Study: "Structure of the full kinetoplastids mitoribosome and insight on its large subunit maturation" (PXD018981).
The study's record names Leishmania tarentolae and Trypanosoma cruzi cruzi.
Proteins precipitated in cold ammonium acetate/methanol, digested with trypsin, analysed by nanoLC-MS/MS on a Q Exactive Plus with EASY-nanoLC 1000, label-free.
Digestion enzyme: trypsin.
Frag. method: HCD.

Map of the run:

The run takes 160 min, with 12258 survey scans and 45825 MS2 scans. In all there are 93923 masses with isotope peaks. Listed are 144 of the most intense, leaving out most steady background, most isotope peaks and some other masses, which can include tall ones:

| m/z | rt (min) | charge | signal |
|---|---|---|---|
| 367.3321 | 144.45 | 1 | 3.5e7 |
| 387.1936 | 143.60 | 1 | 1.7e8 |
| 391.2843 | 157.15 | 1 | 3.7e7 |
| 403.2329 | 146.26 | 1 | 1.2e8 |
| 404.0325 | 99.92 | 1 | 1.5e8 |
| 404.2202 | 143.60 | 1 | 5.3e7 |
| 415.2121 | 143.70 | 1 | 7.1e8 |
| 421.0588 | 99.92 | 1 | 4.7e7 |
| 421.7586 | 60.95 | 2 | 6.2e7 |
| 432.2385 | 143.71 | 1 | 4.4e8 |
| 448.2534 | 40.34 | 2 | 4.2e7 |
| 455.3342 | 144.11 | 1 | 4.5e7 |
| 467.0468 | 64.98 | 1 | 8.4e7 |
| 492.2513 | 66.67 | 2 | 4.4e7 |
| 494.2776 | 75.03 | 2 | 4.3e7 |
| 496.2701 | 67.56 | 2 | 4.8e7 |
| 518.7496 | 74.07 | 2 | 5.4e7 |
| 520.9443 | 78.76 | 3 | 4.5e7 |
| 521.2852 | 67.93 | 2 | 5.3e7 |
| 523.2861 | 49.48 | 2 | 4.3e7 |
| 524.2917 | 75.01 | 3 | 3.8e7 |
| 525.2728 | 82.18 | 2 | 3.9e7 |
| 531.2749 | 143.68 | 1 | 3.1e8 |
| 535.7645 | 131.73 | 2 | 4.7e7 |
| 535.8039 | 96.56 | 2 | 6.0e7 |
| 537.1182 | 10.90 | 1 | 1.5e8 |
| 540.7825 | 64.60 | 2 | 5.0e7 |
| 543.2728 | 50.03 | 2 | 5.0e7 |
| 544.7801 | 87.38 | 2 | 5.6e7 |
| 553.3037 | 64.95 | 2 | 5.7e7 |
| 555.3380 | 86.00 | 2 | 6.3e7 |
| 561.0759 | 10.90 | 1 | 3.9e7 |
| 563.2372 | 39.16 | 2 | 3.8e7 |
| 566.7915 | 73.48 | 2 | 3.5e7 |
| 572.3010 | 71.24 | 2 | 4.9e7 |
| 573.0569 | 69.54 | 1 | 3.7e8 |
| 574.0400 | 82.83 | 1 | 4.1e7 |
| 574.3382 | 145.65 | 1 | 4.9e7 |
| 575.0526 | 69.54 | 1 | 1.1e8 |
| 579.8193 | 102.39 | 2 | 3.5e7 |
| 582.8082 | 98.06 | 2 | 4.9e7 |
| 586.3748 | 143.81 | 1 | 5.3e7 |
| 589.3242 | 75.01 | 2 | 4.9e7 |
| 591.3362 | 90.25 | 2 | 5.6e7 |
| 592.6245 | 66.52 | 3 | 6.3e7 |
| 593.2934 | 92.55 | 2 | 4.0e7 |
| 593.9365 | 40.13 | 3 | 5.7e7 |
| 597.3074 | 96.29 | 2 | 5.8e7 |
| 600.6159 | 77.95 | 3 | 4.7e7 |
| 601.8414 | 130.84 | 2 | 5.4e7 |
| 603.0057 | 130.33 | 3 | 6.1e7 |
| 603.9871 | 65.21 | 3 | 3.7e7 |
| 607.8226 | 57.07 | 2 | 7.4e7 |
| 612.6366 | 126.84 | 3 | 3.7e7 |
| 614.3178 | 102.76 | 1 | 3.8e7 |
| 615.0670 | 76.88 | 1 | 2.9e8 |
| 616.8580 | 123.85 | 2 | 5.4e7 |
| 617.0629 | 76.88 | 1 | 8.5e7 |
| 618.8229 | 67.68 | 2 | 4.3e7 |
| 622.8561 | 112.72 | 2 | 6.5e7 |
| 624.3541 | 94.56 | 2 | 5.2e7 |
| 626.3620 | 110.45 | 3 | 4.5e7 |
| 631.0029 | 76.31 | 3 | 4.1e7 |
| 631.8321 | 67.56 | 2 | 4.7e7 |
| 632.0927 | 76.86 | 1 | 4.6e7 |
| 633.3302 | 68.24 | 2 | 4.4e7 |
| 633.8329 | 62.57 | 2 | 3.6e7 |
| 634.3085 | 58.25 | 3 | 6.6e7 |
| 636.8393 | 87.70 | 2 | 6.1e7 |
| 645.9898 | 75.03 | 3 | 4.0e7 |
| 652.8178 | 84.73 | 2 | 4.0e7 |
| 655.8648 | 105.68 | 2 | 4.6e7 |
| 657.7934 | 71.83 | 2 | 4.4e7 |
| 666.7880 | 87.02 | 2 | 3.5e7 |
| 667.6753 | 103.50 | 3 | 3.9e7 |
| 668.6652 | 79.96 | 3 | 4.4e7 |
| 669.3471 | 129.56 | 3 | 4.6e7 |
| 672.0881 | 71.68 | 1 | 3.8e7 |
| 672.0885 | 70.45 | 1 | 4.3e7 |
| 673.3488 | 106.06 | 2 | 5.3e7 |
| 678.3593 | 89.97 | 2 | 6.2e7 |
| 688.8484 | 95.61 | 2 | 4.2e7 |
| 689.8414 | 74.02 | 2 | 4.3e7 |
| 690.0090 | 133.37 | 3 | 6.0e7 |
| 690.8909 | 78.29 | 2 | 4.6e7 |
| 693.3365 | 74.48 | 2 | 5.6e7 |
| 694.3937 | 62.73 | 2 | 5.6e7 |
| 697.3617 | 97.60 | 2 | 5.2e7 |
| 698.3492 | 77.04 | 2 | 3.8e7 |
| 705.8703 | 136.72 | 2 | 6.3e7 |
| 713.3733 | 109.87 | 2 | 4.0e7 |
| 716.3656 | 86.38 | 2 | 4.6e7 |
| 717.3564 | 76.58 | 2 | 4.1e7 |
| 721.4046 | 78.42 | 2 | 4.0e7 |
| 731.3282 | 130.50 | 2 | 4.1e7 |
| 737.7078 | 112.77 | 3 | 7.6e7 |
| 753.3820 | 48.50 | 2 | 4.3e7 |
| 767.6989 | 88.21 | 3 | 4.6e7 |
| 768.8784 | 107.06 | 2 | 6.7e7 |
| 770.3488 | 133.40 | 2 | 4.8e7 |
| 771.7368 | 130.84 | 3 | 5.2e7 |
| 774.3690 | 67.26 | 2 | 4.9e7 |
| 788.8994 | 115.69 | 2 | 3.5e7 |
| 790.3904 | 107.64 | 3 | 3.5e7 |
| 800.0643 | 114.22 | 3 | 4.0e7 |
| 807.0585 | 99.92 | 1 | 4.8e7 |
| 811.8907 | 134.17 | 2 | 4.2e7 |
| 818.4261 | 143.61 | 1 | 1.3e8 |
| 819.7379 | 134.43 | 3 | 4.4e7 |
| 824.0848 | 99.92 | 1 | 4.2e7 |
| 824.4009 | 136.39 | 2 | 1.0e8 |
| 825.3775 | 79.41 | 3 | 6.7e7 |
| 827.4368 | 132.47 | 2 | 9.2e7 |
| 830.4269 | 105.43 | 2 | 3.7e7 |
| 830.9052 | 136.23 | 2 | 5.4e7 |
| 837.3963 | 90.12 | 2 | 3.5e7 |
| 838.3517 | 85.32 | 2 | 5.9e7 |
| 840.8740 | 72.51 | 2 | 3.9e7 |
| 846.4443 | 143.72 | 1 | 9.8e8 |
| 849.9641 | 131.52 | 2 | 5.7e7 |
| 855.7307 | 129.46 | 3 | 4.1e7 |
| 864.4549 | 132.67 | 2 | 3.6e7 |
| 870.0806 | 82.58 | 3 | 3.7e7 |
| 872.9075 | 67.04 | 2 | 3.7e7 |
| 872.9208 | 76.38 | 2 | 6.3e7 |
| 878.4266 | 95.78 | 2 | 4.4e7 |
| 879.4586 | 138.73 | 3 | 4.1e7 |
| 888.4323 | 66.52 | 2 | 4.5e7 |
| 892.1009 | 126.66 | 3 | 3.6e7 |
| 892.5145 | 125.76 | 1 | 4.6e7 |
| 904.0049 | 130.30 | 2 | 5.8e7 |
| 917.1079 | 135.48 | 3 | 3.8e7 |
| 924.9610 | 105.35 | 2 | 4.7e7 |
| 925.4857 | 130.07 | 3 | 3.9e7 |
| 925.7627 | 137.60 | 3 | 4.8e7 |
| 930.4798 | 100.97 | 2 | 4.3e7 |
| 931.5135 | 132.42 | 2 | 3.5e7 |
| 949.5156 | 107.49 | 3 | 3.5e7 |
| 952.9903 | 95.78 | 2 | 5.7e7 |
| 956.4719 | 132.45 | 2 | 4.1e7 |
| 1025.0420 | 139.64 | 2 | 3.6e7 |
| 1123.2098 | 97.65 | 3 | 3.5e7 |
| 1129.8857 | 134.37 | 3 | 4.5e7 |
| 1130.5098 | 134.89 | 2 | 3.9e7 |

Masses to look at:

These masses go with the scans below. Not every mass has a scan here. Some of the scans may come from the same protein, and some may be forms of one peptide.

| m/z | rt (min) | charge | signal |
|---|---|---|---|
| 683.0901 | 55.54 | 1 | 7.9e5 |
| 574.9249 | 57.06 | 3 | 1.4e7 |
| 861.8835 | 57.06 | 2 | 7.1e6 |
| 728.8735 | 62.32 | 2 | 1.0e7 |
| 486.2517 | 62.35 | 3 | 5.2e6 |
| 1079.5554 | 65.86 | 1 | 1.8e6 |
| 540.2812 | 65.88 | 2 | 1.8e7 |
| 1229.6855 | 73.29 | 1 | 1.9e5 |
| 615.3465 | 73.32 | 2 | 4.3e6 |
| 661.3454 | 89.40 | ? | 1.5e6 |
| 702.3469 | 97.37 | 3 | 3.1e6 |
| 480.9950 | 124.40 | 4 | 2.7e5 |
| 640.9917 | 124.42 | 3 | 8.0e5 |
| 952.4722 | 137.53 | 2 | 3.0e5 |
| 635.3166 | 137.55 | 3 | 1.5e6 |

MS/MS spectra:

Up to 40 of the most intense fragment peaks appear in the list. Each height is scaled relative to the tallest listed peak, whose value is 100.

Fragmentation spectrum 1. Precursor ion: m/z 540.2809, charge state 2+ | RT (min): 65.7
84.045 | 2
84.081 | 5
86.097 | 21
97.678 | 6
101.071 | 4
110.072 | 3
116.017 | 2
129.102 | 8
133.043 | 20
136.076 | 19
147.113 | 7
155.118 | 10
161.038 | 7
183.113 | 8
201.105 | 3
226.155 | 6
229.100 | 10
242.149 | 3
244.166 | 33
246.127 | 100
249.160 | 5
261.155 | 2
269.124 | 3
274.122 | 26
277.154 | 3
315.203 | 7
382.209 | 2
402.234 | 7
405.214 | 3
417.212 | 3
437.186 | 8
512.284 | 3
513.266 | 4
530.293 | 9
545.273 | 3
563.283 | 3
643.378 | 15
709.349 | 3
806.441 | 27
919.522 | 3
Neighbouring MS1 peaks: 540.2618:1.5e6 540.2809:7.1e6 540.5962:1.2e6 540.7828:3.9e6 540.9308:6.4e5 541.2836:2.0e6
Annotated peaks:
* 84.045 = imm Q-NH3
* 84.081 = imm K-NH3
* 86.097 = imm L/I
* 101.071 = imm Q
* 129.102 = y1-H2O
* 133.043 = a1
* 136.076 = imm Y
* 147.113 = y1
* 226.155 = y2-H2O
* 242.149 = int LQ
* 244.166 = y2
* 246.127 = a2
* 249.160 = int LY-CO
* 274.122 = b2
* 277.154 = int LY
* 315.203 = y3
* 402.234 = y4
* 405.214 = int YLQ
* 437.186 = b3
* 512.284 = y5-H2O
* 513.266 = y5-NH3
* 530.293 = y5
* 643.378 = y6
* 806.441 = y7
* 919.522 = y8
Peptide: C[Carbamidomethyl]LYLQSAPK
Assignment confidence: 99%
Other possibilities: none in contention
From: Uncharacterized protein (LtaPh_3549900, A0A640KU21)

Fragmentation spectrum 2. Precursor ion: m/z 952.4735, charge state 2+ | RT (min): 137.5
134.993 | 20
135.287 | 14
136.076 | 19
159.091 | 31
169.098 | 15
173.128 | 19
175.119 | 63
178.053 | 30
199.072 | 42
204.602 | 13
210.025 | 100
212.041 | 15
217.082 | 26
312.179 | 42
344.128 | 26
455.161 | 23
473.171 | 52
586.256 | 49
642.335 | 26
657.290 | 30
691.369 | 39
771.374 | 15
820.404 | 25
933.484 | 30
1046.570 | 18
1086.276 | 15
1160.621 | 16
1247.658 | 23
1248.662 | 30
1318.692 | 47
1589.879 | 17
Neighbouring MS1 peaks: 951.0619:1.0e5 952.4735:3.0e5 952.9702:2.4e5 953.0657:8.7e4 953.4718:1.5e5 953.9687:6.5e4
Annotated peaks:
* 175.119 = y1
* 199.072 = int SE-H2O
* 217.082 = int SE
* 312.179 = y2
* 344.128 = b3
* 455.161 = b4-H2O
* 473.171 = b4
* 586.256 = b5
* 657.290 = b6
* 691.369 = y5
* 820.404 = y6
* 933.484 = y7
* 1046.570 = y8
* 1160.621 = y9
* 1247.658 = y10
* 1248.662 = y10 M+1
* 1318.692 = y11
Peptide: C[Pyro-carbamidomethyl]LSELASNLLEHEIHR
Assignment confidence: 70%
Other possibilities: none in contention
From: Uncharacterized protein (LtaPh_3549900, A0A640KU21), if the peptide is right

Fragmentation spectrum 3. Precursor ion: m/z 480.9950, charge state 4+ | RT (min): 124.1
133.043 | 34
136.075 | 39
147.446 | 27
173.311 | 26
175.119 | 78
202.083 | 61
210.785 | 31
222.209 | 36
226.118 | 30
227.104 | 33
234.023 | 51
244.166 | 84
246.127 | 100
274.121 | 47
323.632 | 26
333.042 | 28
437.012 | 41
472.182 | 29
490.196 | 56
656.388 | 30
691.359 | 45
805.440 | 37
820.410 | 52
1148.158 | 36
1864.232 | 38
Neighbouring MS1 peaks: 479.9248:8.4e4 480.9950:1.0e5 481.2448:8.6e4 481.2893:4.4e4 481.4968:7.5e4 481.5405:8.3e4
Annotated peaks:
* 133.043 = a1
* 175.119 = y1
* 202.083 = int SN
* 246.127 = a2
* 274.121 = b2
* 472.182 = b4-H2O
* 490.196 = b4
* 691.359 = y5
* 820.410 = y6
Peptide: C[Carbamidomethyl]LSELASNLLEHEIHR
Assignment confidence: 90%
Other possibilities: none in contention
From: Uncharacterized protein (LtaPh_3549900, A0A640KU21)

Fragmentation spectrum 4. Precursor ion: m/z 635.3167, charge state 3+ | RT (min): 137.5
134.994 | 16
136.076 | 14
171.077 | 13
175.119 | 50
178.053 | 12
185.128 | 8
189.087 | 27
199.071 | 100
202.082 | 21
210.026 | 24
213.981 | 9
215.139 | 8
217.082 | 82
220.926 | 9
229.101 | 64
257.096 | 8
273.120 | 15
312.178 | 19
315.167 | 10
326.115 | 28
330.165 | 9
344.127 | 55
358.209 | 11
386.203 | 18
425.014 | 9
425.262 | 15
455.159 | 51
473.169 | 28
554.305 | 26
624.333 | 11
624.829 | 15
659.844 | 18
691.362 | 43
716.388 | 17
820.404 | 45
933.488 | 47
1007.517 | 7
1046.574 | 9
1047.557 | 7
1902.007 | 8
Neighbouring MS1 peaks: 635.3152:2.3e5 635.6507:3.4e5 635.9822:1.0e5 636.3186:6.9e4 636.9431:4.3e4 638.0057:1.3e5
Compared with scan 3, this peptide measures about 17.02 Da lighter. Shared peaks include scan 3's y1, y5 and y6. Moved by the same mass: that scan's b2 to 257.096, b4 to 473.169.
Annotated peaks:
* 175.119 = y1
* 185.128 = int LA
* 189.087 = int SE-CO
* 199.071 = int SE-H2O
* 202.082 = int SN
* 217.082 = int SE
* 229.101 = a2
* 257.096 = b2
* 273.120 = int ASN
* 312.178 = y2
* 315.167 = int SNL
* 326.115 = b3-H2O
* 330.165 = int LSE
* 344.127 = b3
* 386.203 = int LASN
* 425.262 = y3
* 455.159 = b4-H2O
* 473.169 = b4
* 554.305 = y4
* 624.333 = y10^2
* 624.829 = y10^2 M+1
* 659.844 = y11^2
* 691.362 = y5
* 716.388 = y12^2
* 820.404 = y6
* 933.488 = y7
* 1046.574 = y8
Peptide: C[Pyro-carbamidomethyl]LSELASNLLEHEIHR
Assignment confidence: 75%
Other possibilities: none in contention
From: Uncharacterized protein (LtaPh_3549900, A0A640KU21), if the peptide is right

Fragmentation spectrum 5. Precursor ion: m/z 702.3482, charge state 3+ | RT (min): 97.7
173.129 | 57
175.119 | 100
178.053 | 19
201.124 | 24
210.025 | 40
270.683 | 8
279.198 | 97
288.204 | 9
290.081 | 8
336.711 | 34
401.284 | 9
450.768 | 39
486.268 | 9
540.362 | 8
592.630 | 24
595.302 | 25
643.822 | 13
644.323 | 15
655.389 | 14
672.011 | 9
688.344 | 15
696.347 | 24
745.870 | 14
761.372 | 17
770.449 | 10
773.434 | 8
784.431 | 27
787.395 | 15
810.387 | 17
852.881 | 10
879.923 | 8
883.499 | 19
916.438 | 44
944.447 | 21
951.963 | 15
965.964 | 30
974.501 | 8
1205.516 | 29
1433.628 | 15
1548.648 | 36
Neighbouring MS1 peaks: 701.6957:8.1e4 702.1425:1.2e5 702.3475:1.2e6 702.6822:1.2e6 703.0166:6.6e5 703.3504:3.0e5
Annotated peaks:
* 173.129 = a2
* 175.119 = y1
* 201.124 = b2
* 270.683 = y4-NH3^2
* 279.198 = y4^2
* 288.204 = y2
* 290.081 = int EC[Carbamidomethyl]
* 336.711 = y5^2
* 401.284 = y3
* 450.768 = y7^2
* 486.268 = b4
* 540.362 = y4-NH3
* 592.630 = y14^3
* 595.302 = y9^2
* 655.389 = y5-NH3
* 696.347 = parent-H2O^3
* 745.870 = y12^2
* 784.431 = y6-NH3
* 787.395 = b7
* 810.387 = y13^2
* 852.881 = b14^2
* 879.923 = y14-NH3^2
* 883.499 = y7-NH3
* 916.438 = b8
* 944.447 = y15-NH3^2
* 965.964 = b16^2
* 1205.516 = b10
* 1433.628 = b12
* 1548.648 = b13
Peptide: SLERETAEC[Carbamidomethyl]EVEDRLLR
Assignment confidence: 99%
Other possibilities: none in contention
From: Uncharacterized protein (LtaPh_3549900, A0A640KU21)

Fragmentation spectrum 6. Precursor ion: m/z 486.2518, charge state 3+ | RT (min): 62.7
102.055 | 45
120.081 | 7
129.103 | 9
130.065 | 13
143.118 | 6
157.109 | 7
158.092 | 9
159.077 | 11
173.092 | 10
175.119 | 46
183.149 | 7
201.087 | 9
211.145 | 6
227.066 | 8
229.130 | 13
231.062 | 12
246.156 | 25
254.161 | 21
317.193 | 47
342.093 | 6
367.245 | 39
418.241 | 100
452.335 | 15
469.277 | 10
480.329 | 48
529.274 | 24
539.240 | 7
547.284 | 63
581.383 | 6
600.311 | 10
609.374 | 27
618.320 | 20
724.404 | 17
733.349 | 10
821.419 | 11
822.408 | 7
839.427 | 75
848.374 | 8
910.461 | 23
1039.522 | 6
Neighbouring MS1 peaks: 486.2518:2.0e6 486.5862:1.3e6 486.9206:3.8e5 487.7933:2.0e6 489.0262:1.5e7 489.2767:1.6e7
Annotated peaks:
* 102.055 = imm E
* 157.109 = y1-H2O
* 158.092 = y1-NH3
* 173.092 = int TA
* 175.119 = y1
* 183.149 = int PL-CO
* 201.087 = int AE
* 211.145 = int PL
* 229.130 = y2-NH3
* 231.062 = int DD
* 246.156 = y2
* 254.161 = b2
* 317.193 = y3
* 367.245 = b3
* 418.241 = y4
* 452.335 = a4
* 480.329 = b4
* 529.274 = y5-H2O
* 547.284 = y5
* 600.311 = y6-H2O
* 609.374 = b5
* 618.320 = y6
* 724.404 = b6
* 733.349 = y7
* 821.419 = b7-H2O
* 839.427 = b7
* 848.374 = y8
* 910.461 = b8
Peptide: RPLLEDDAETAAR
Assignment confidence: 99%
Other possibilities: none in contention
From: Uncharacterized protein (LtaPh_3549900, A0A640KU21)

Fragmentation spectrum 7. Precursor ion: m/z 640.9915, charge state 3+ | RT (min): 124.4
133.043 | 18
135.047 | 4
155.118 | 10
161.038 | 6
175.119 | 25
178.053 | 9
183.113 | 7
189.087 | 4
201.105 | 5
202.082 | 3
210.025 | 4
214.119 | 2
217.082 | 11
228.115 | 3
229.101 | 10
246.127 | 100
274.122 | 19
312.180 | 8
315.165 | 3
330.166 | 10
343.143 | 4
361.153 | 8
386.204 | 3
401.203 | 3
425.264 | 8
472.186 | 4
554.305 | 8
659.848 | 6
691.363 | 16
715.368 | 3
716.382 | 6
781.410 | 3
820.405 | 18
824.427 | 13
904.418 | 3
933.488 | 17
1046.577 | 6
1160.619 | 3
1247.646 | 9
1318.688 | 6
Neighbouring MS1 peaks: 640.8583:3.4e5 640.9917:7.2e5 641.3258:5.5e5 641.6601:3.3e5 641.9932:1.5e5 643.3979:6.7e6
The same neutral mass as scan 3, in a different charge state and at about the same time. Recurring here: scan 3's b2, y1, y5 and y6.
Annotated peaks:
* 133.043 = a1
* 175.119 = y1
* 189.087 = int SE-CO
* 202.082 = int SN
* 217.082 = int SE
* 246.127 = a2
* 274.122 = b2
* 312.180 = y2
* 315.165 = int SNL
* 330.166 = int LSE
* 343.143 = b3-H2O
* 361.153 = b3
* 386.204 = int LASN
* 401.203 = int SELA
* 425.264 = y3
* 472.186 = b4-H2O
* 554.305 = y4
* 659.848 = y11^2
* 691.363 = y5
* 716.382 = y12^2
* 820.405 = y6
* 824.427 = y14^2
* 933.488 = y7
* 1046.577 = y8
* 1160.619 = y9
* 1247.646 = y10
* 1318.688 = y11
Peptide: C[Carbamidomethyl]LSELASNLLEHEIHR
Assignment confidence: 99%
Other possibilities: none in contention
From: Uncharacterized protein (LtaPh_3549900, A0A640KU21)

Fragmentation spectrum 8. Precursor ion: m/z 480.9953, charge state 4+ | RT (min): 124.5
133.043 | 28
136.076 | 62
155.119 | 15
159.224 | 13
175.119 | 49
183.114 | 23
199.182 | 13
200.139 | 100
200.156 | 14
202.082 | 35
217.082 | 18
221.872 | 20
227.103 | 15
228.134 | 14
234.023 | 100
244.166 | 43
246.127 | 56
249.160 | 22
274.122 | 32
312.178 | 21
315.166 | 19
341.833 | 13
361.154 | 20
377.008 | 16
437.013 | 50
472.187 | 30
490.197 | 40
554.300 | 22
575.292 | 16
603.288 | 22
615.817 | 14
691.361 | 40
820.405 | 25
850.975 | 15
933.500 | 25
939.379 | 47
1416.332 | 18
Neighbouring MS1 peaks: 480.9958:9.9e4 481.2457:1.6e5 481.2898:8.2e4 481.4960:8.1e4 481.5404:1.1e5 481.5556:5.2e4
Same neutral mass as scan 7, at another charge and at about the same time. Recurring here: scan 7's b2, b3, y1, y2, y4, y5, y6 and y7.
Annotated peaks:
* 133.043 = a1
* 175.119 = y1
* 246.127 = a2
* 274.122 = b2
* 312.178 = y2
* 315.166 = int SNL
* 361.154 = b3
* 472.187 = b4-H2O
* 490.197 = b4
* 554.300 = y4
* 603.288 = b5
* 615.817 = y10-NH3^2
* 691.361 = y5
* 820.405 = y6
* 933.500 = y7
Peptide: C[Carbamidomethyl]LSELASNLLEHEIHR
Assignment confidence: 99%
Other possibilities: none in contention
From: Uncharacterized protein (LtaPh_3549900, A0A640KU21)

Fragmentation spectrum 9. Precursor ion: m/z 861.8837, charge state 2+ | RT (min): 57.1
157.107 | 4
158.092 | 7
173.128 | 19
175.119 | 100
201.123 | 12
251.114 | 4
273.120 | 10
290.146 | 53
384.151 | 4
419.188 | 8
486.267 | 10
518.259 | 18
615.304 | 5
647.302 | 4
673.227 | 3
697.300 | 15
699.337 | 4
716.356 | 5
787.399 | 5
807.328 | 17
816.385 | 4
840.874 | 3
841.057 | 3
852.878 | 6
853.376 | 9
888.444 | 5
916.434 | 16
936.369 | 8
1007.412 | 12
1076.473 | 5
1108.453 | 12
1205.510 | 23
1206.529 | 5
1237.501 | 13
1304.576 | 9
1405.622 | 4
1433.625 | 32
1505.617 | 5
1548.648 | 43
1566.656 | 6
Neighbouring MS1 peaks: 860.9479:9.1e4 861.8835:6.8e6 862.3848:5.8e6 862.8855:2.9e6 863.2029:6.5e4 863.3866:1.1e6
Relative to scan 5, the neutral mass is about 382.27 Da lighter. Recurring here: scan 5's b2, b4, b7, b8, b10, b12, b13 and y1.
Annotated peaks:
* 157.107 = y1-H2O
* 158.092 = y1-NH3
* 173.128 = a2
* 175.119 = y1
* 201.123 = b2
* 273.120 = y2-NH3
* 290.146 = y2
* 419.188 = y3
* 486.267 = b4
* 518.259 = y4
* 615.304 = b5
* 647.302 = y5
* 697.300 = y11^2
* 699.337 = b6-NH3
* 716.356 = b6
* 787.399 = b7
* 807.328 = y6
* 852.878 = parent-H2O^2
* 853.376 = parent-NH3^2
* 888.444 = a8
* 916.434 = b8
* 936.369 = y7
* 1007.412 = y8
* 1076.473 = b9
* 1108.453 = y9
* 1205.510 = b10
* 1237.501 = y10
* 1304.576 = b11
* 1405.622 = a12
* 1433.625 = b12
* 1505.617 = y12-NH3
* 1548.648 = b13
Peptide: SLERETAEC[Carbamidomethyl]EVEDR
Assignment confidence: 99%
Other possibilities: none in contention
From: Uncharacterized protein (LtaPh_3549900, A0A640KU21)

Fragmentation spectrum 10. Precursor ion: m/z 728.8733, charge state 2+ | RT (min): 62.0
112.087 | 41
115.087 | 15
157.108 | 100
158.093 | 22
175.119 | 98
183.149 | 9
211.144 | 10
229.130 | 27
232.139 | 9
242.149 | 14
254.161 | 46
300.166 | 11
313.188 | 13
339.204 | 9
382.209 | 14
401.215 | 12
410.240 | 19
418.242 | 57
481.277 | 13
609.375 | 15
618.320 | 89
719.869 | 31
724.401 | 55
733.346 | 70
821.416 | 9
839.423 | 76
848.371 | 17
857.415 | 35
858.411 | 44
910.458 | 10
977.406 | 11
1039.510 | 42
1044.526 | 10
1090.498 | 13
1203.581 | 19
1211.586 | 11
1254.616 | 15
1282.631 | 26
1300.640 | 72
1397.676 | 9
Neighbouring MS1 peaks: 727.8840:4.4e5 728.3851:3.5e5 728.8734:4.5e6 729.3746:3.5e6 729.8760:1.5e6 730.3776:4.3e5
Same neutral mass as scan 6, in a different charge state. The peaks in common include that scan's b6, b7, b8, y1, y4, y6, y7 and y8.
Annotated peaks:
* 112.087 = imm R-NH3
* 157.108 = y1-H2O
* 158.093 = y1-NH3
* 175.119 = y1
* 183.149 = int PL-CO
* 211.144 = int PL
* 229.130 = y2-NH3
* 254.161 = b2
* 300.166 = y3-NH3
* 401.215 = y4-NH3
* 418.242 = y4
* 609.375 = b5
* 618.320 = y6
* 719.869 = parent-H2O^2
* 724.401 = b6
* 733.346 = y7
* 821.416 = b7-H2O
* 839.423 = b7
* 848.371 = y8
* 910.458 = b8
* 977.406 = y9
* 1039.510 = b9
* 1090.498 = y10
* 1203.581 = y11
* 1211.586 = b11
* 1282.631 = b12
* 1300.640 = y12
Peptide: RPLLEDDAETAAR
Assignment confidence: 99%
Other possibilities: none in contention
From: Uncharacterized protein (LtaPh_3549900, A0A640KU21)

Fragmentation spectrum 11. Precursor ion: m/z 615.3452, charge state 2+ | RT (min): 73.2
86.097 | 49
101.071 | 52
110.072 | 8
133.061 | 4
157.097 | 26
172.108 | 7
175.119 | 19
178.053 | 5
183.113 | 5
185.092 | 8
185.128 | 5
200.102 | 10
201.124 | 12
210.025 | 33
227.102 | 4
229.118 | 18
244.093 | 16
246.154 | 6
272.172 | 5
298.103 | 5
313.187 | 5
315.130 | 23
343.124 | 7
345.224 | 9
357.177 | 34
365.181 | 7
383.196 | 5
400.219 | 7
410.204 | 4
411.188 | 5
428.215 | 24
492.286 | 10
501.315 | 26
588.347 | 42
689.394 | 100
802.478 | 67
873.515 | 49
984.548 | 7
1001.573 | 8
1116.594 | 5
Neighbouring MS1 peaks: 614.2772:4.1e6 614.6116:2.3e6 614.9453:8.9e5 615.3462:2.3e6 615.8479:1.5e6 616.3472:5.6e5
Annotated peaks:
* 86.097 = imm L/I
* 101.071 = imm Q
* 157.097 = int GV
* 172.108 = int QA-CO
* 175.119 = y1
* 185.128 = int AL
* 200.102 = int QA
* 201.124 = a2
* 229.118 = b2
* 244.093 = int DQ
* 246.154 = y2
* 313.187 = int QAL
* 315.130 = int DQA
* 345.224 = y3
* 357.177 = b3
* 400.219 = a4
* 410.204 = b4-H2O
* 411.188 = b4-NH3
* 428.215 = b4
* 492.286 = y10-H2O^2
* 501.315 = y5
* 588.347 = y6
* 689.394 = y7
* 802.478 = y8
* 873.515 = y9
* 1001.573 = y10
* 1116.594 = y11
Peptide: LDQALTSGVVAR
Assignment confidence: 99%
Other possibilities: none in contention
From: Uncharacterized protein (LtaPh_3549900, A0A640KU21)

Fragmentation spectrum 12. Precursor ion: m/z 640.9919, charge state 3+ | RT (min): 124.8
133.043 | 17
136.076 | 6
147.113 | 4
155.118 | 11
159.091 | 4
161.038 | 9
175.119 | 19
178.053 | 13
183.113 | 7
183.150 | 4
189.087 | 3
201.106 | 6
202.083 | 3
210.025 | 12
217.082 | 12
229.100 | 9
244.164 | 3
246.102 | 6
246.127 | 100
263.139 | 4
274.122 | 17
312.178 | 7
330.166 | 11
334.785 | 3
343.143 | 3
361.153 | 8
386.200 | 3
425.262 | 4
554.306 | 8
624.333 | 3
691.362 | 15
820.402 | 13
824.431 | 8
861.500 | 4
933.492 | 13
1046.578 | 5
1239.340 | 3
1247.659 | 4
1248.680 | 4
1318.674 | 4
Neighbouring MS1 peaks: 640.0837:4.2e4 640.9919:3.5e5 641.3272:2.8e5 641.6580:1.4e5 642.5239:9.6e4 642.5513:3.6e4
The same precursor as scan 7 and at about the same time. Shared peaks include scan 7's y4, y5, y6, y7, y8, y10, y11 and y14^2.
Annotated peaks:
* 133.043 = a1
* 175.119 = y1
* 189.087 = int SE-CO
* 202.083 = int SN
* 217.082 = int SE
* 246.127 = a2
* 274.122 = b2
* 312.178 = y2
* 330.166 = int LSE
* 343.143 = b3-H2O
* 361.153 = b3
* 425.262 = y3
* 554.306 = y4
* 624.333 = y10^2
* 691.362 = y5
* 820.402 = y6
* 824.431 = y14^2
* 933.492 = y7
* 1046.578 = y8
* 1247.659 = y10
* 1318.674 = y11
Peptide: C[Carbamidomethyl]LSELASNLLEHEIHR
Assignment confidence: 99%
Other possibilities: none in contention
From: Uncharacterized protein (LtaPh_3549900, A0A640KU21)

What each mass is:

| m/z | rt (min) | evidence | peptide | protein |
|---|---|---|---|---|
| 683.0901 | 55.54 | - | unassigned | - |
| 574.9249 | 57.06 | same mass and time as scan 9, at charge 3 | SLERETAEC[Carbamidomethyl]EVEDR | Uncharacterized protein (A0A640KU21) |
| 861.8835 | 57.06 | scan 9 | SLERETAEC[Carbamidomethyl]EVEDR | Uncharacterized protein (A0A640KU21) |
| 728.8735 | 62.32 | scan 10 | RPLLEDDAETAAR | Uncharacterized protein (A0A640KU21) |
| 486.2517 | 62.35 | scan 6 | RPLLEDDAETAAR | Uncharacterized protein (A0A640KU21) |
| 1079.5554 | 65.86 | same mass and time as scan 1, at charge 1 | C[Carbamidomethyl]LYLQSAPK | Uncharacterized protein (A0A640KU21) |
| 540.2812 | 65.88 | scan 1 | C[Carbamidomethyl]LYLQSAPK | Uncharacterized protein (A0A640KU21) |
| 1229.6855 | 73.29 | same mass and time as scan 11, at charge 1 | LDQALTSGVVAR | Uncharacterized protein (A0A640KU21) |
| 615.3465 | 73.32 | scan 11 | LDQALTSGVVAR | Uncharacterized protein (A0A640KU21) |
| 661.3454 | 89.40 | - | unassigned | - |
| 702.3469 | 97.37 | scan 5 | SLERETAEC[Carbamidomethyl]EVEDRLLR | Uncharacterized protein (A0A640KU21) |
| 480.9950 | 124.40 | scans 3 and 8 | C[Carbamidomethyl]LSELASNLLEHEIHR | Uncharacterized protein (A0A640KU21) |
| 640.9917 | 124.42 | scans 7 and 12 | C[Carbamidomethyl]LSELASNLLEHEIHR | Uncharacterized protein (A0A640KU21) |
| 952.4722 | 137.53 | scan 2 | C[Pyro-carbamidomethyl]LSELASNLLEHEIHR (uncertain) | Uncharacterized protein (A0A640KU21), if the peptide is right |
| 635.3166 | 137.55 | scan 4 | C[Pyro-carbamidomethyl]LSELASNLLEHEIHR (uncertain) | Uncharacterized protein (A0A640KU21), if the peptide is right |

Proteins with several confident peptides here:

- Scans 1, 3, 5, 6, 7, 8, 9, 10, 11 and 12: 6 peptides of Uncharacterized protein (LtaPh_3549900, A0A640KU21). These scans cover residues 922-971 and 986-1002 of its 1020 residues. Scans 2 and 4 may belong here too.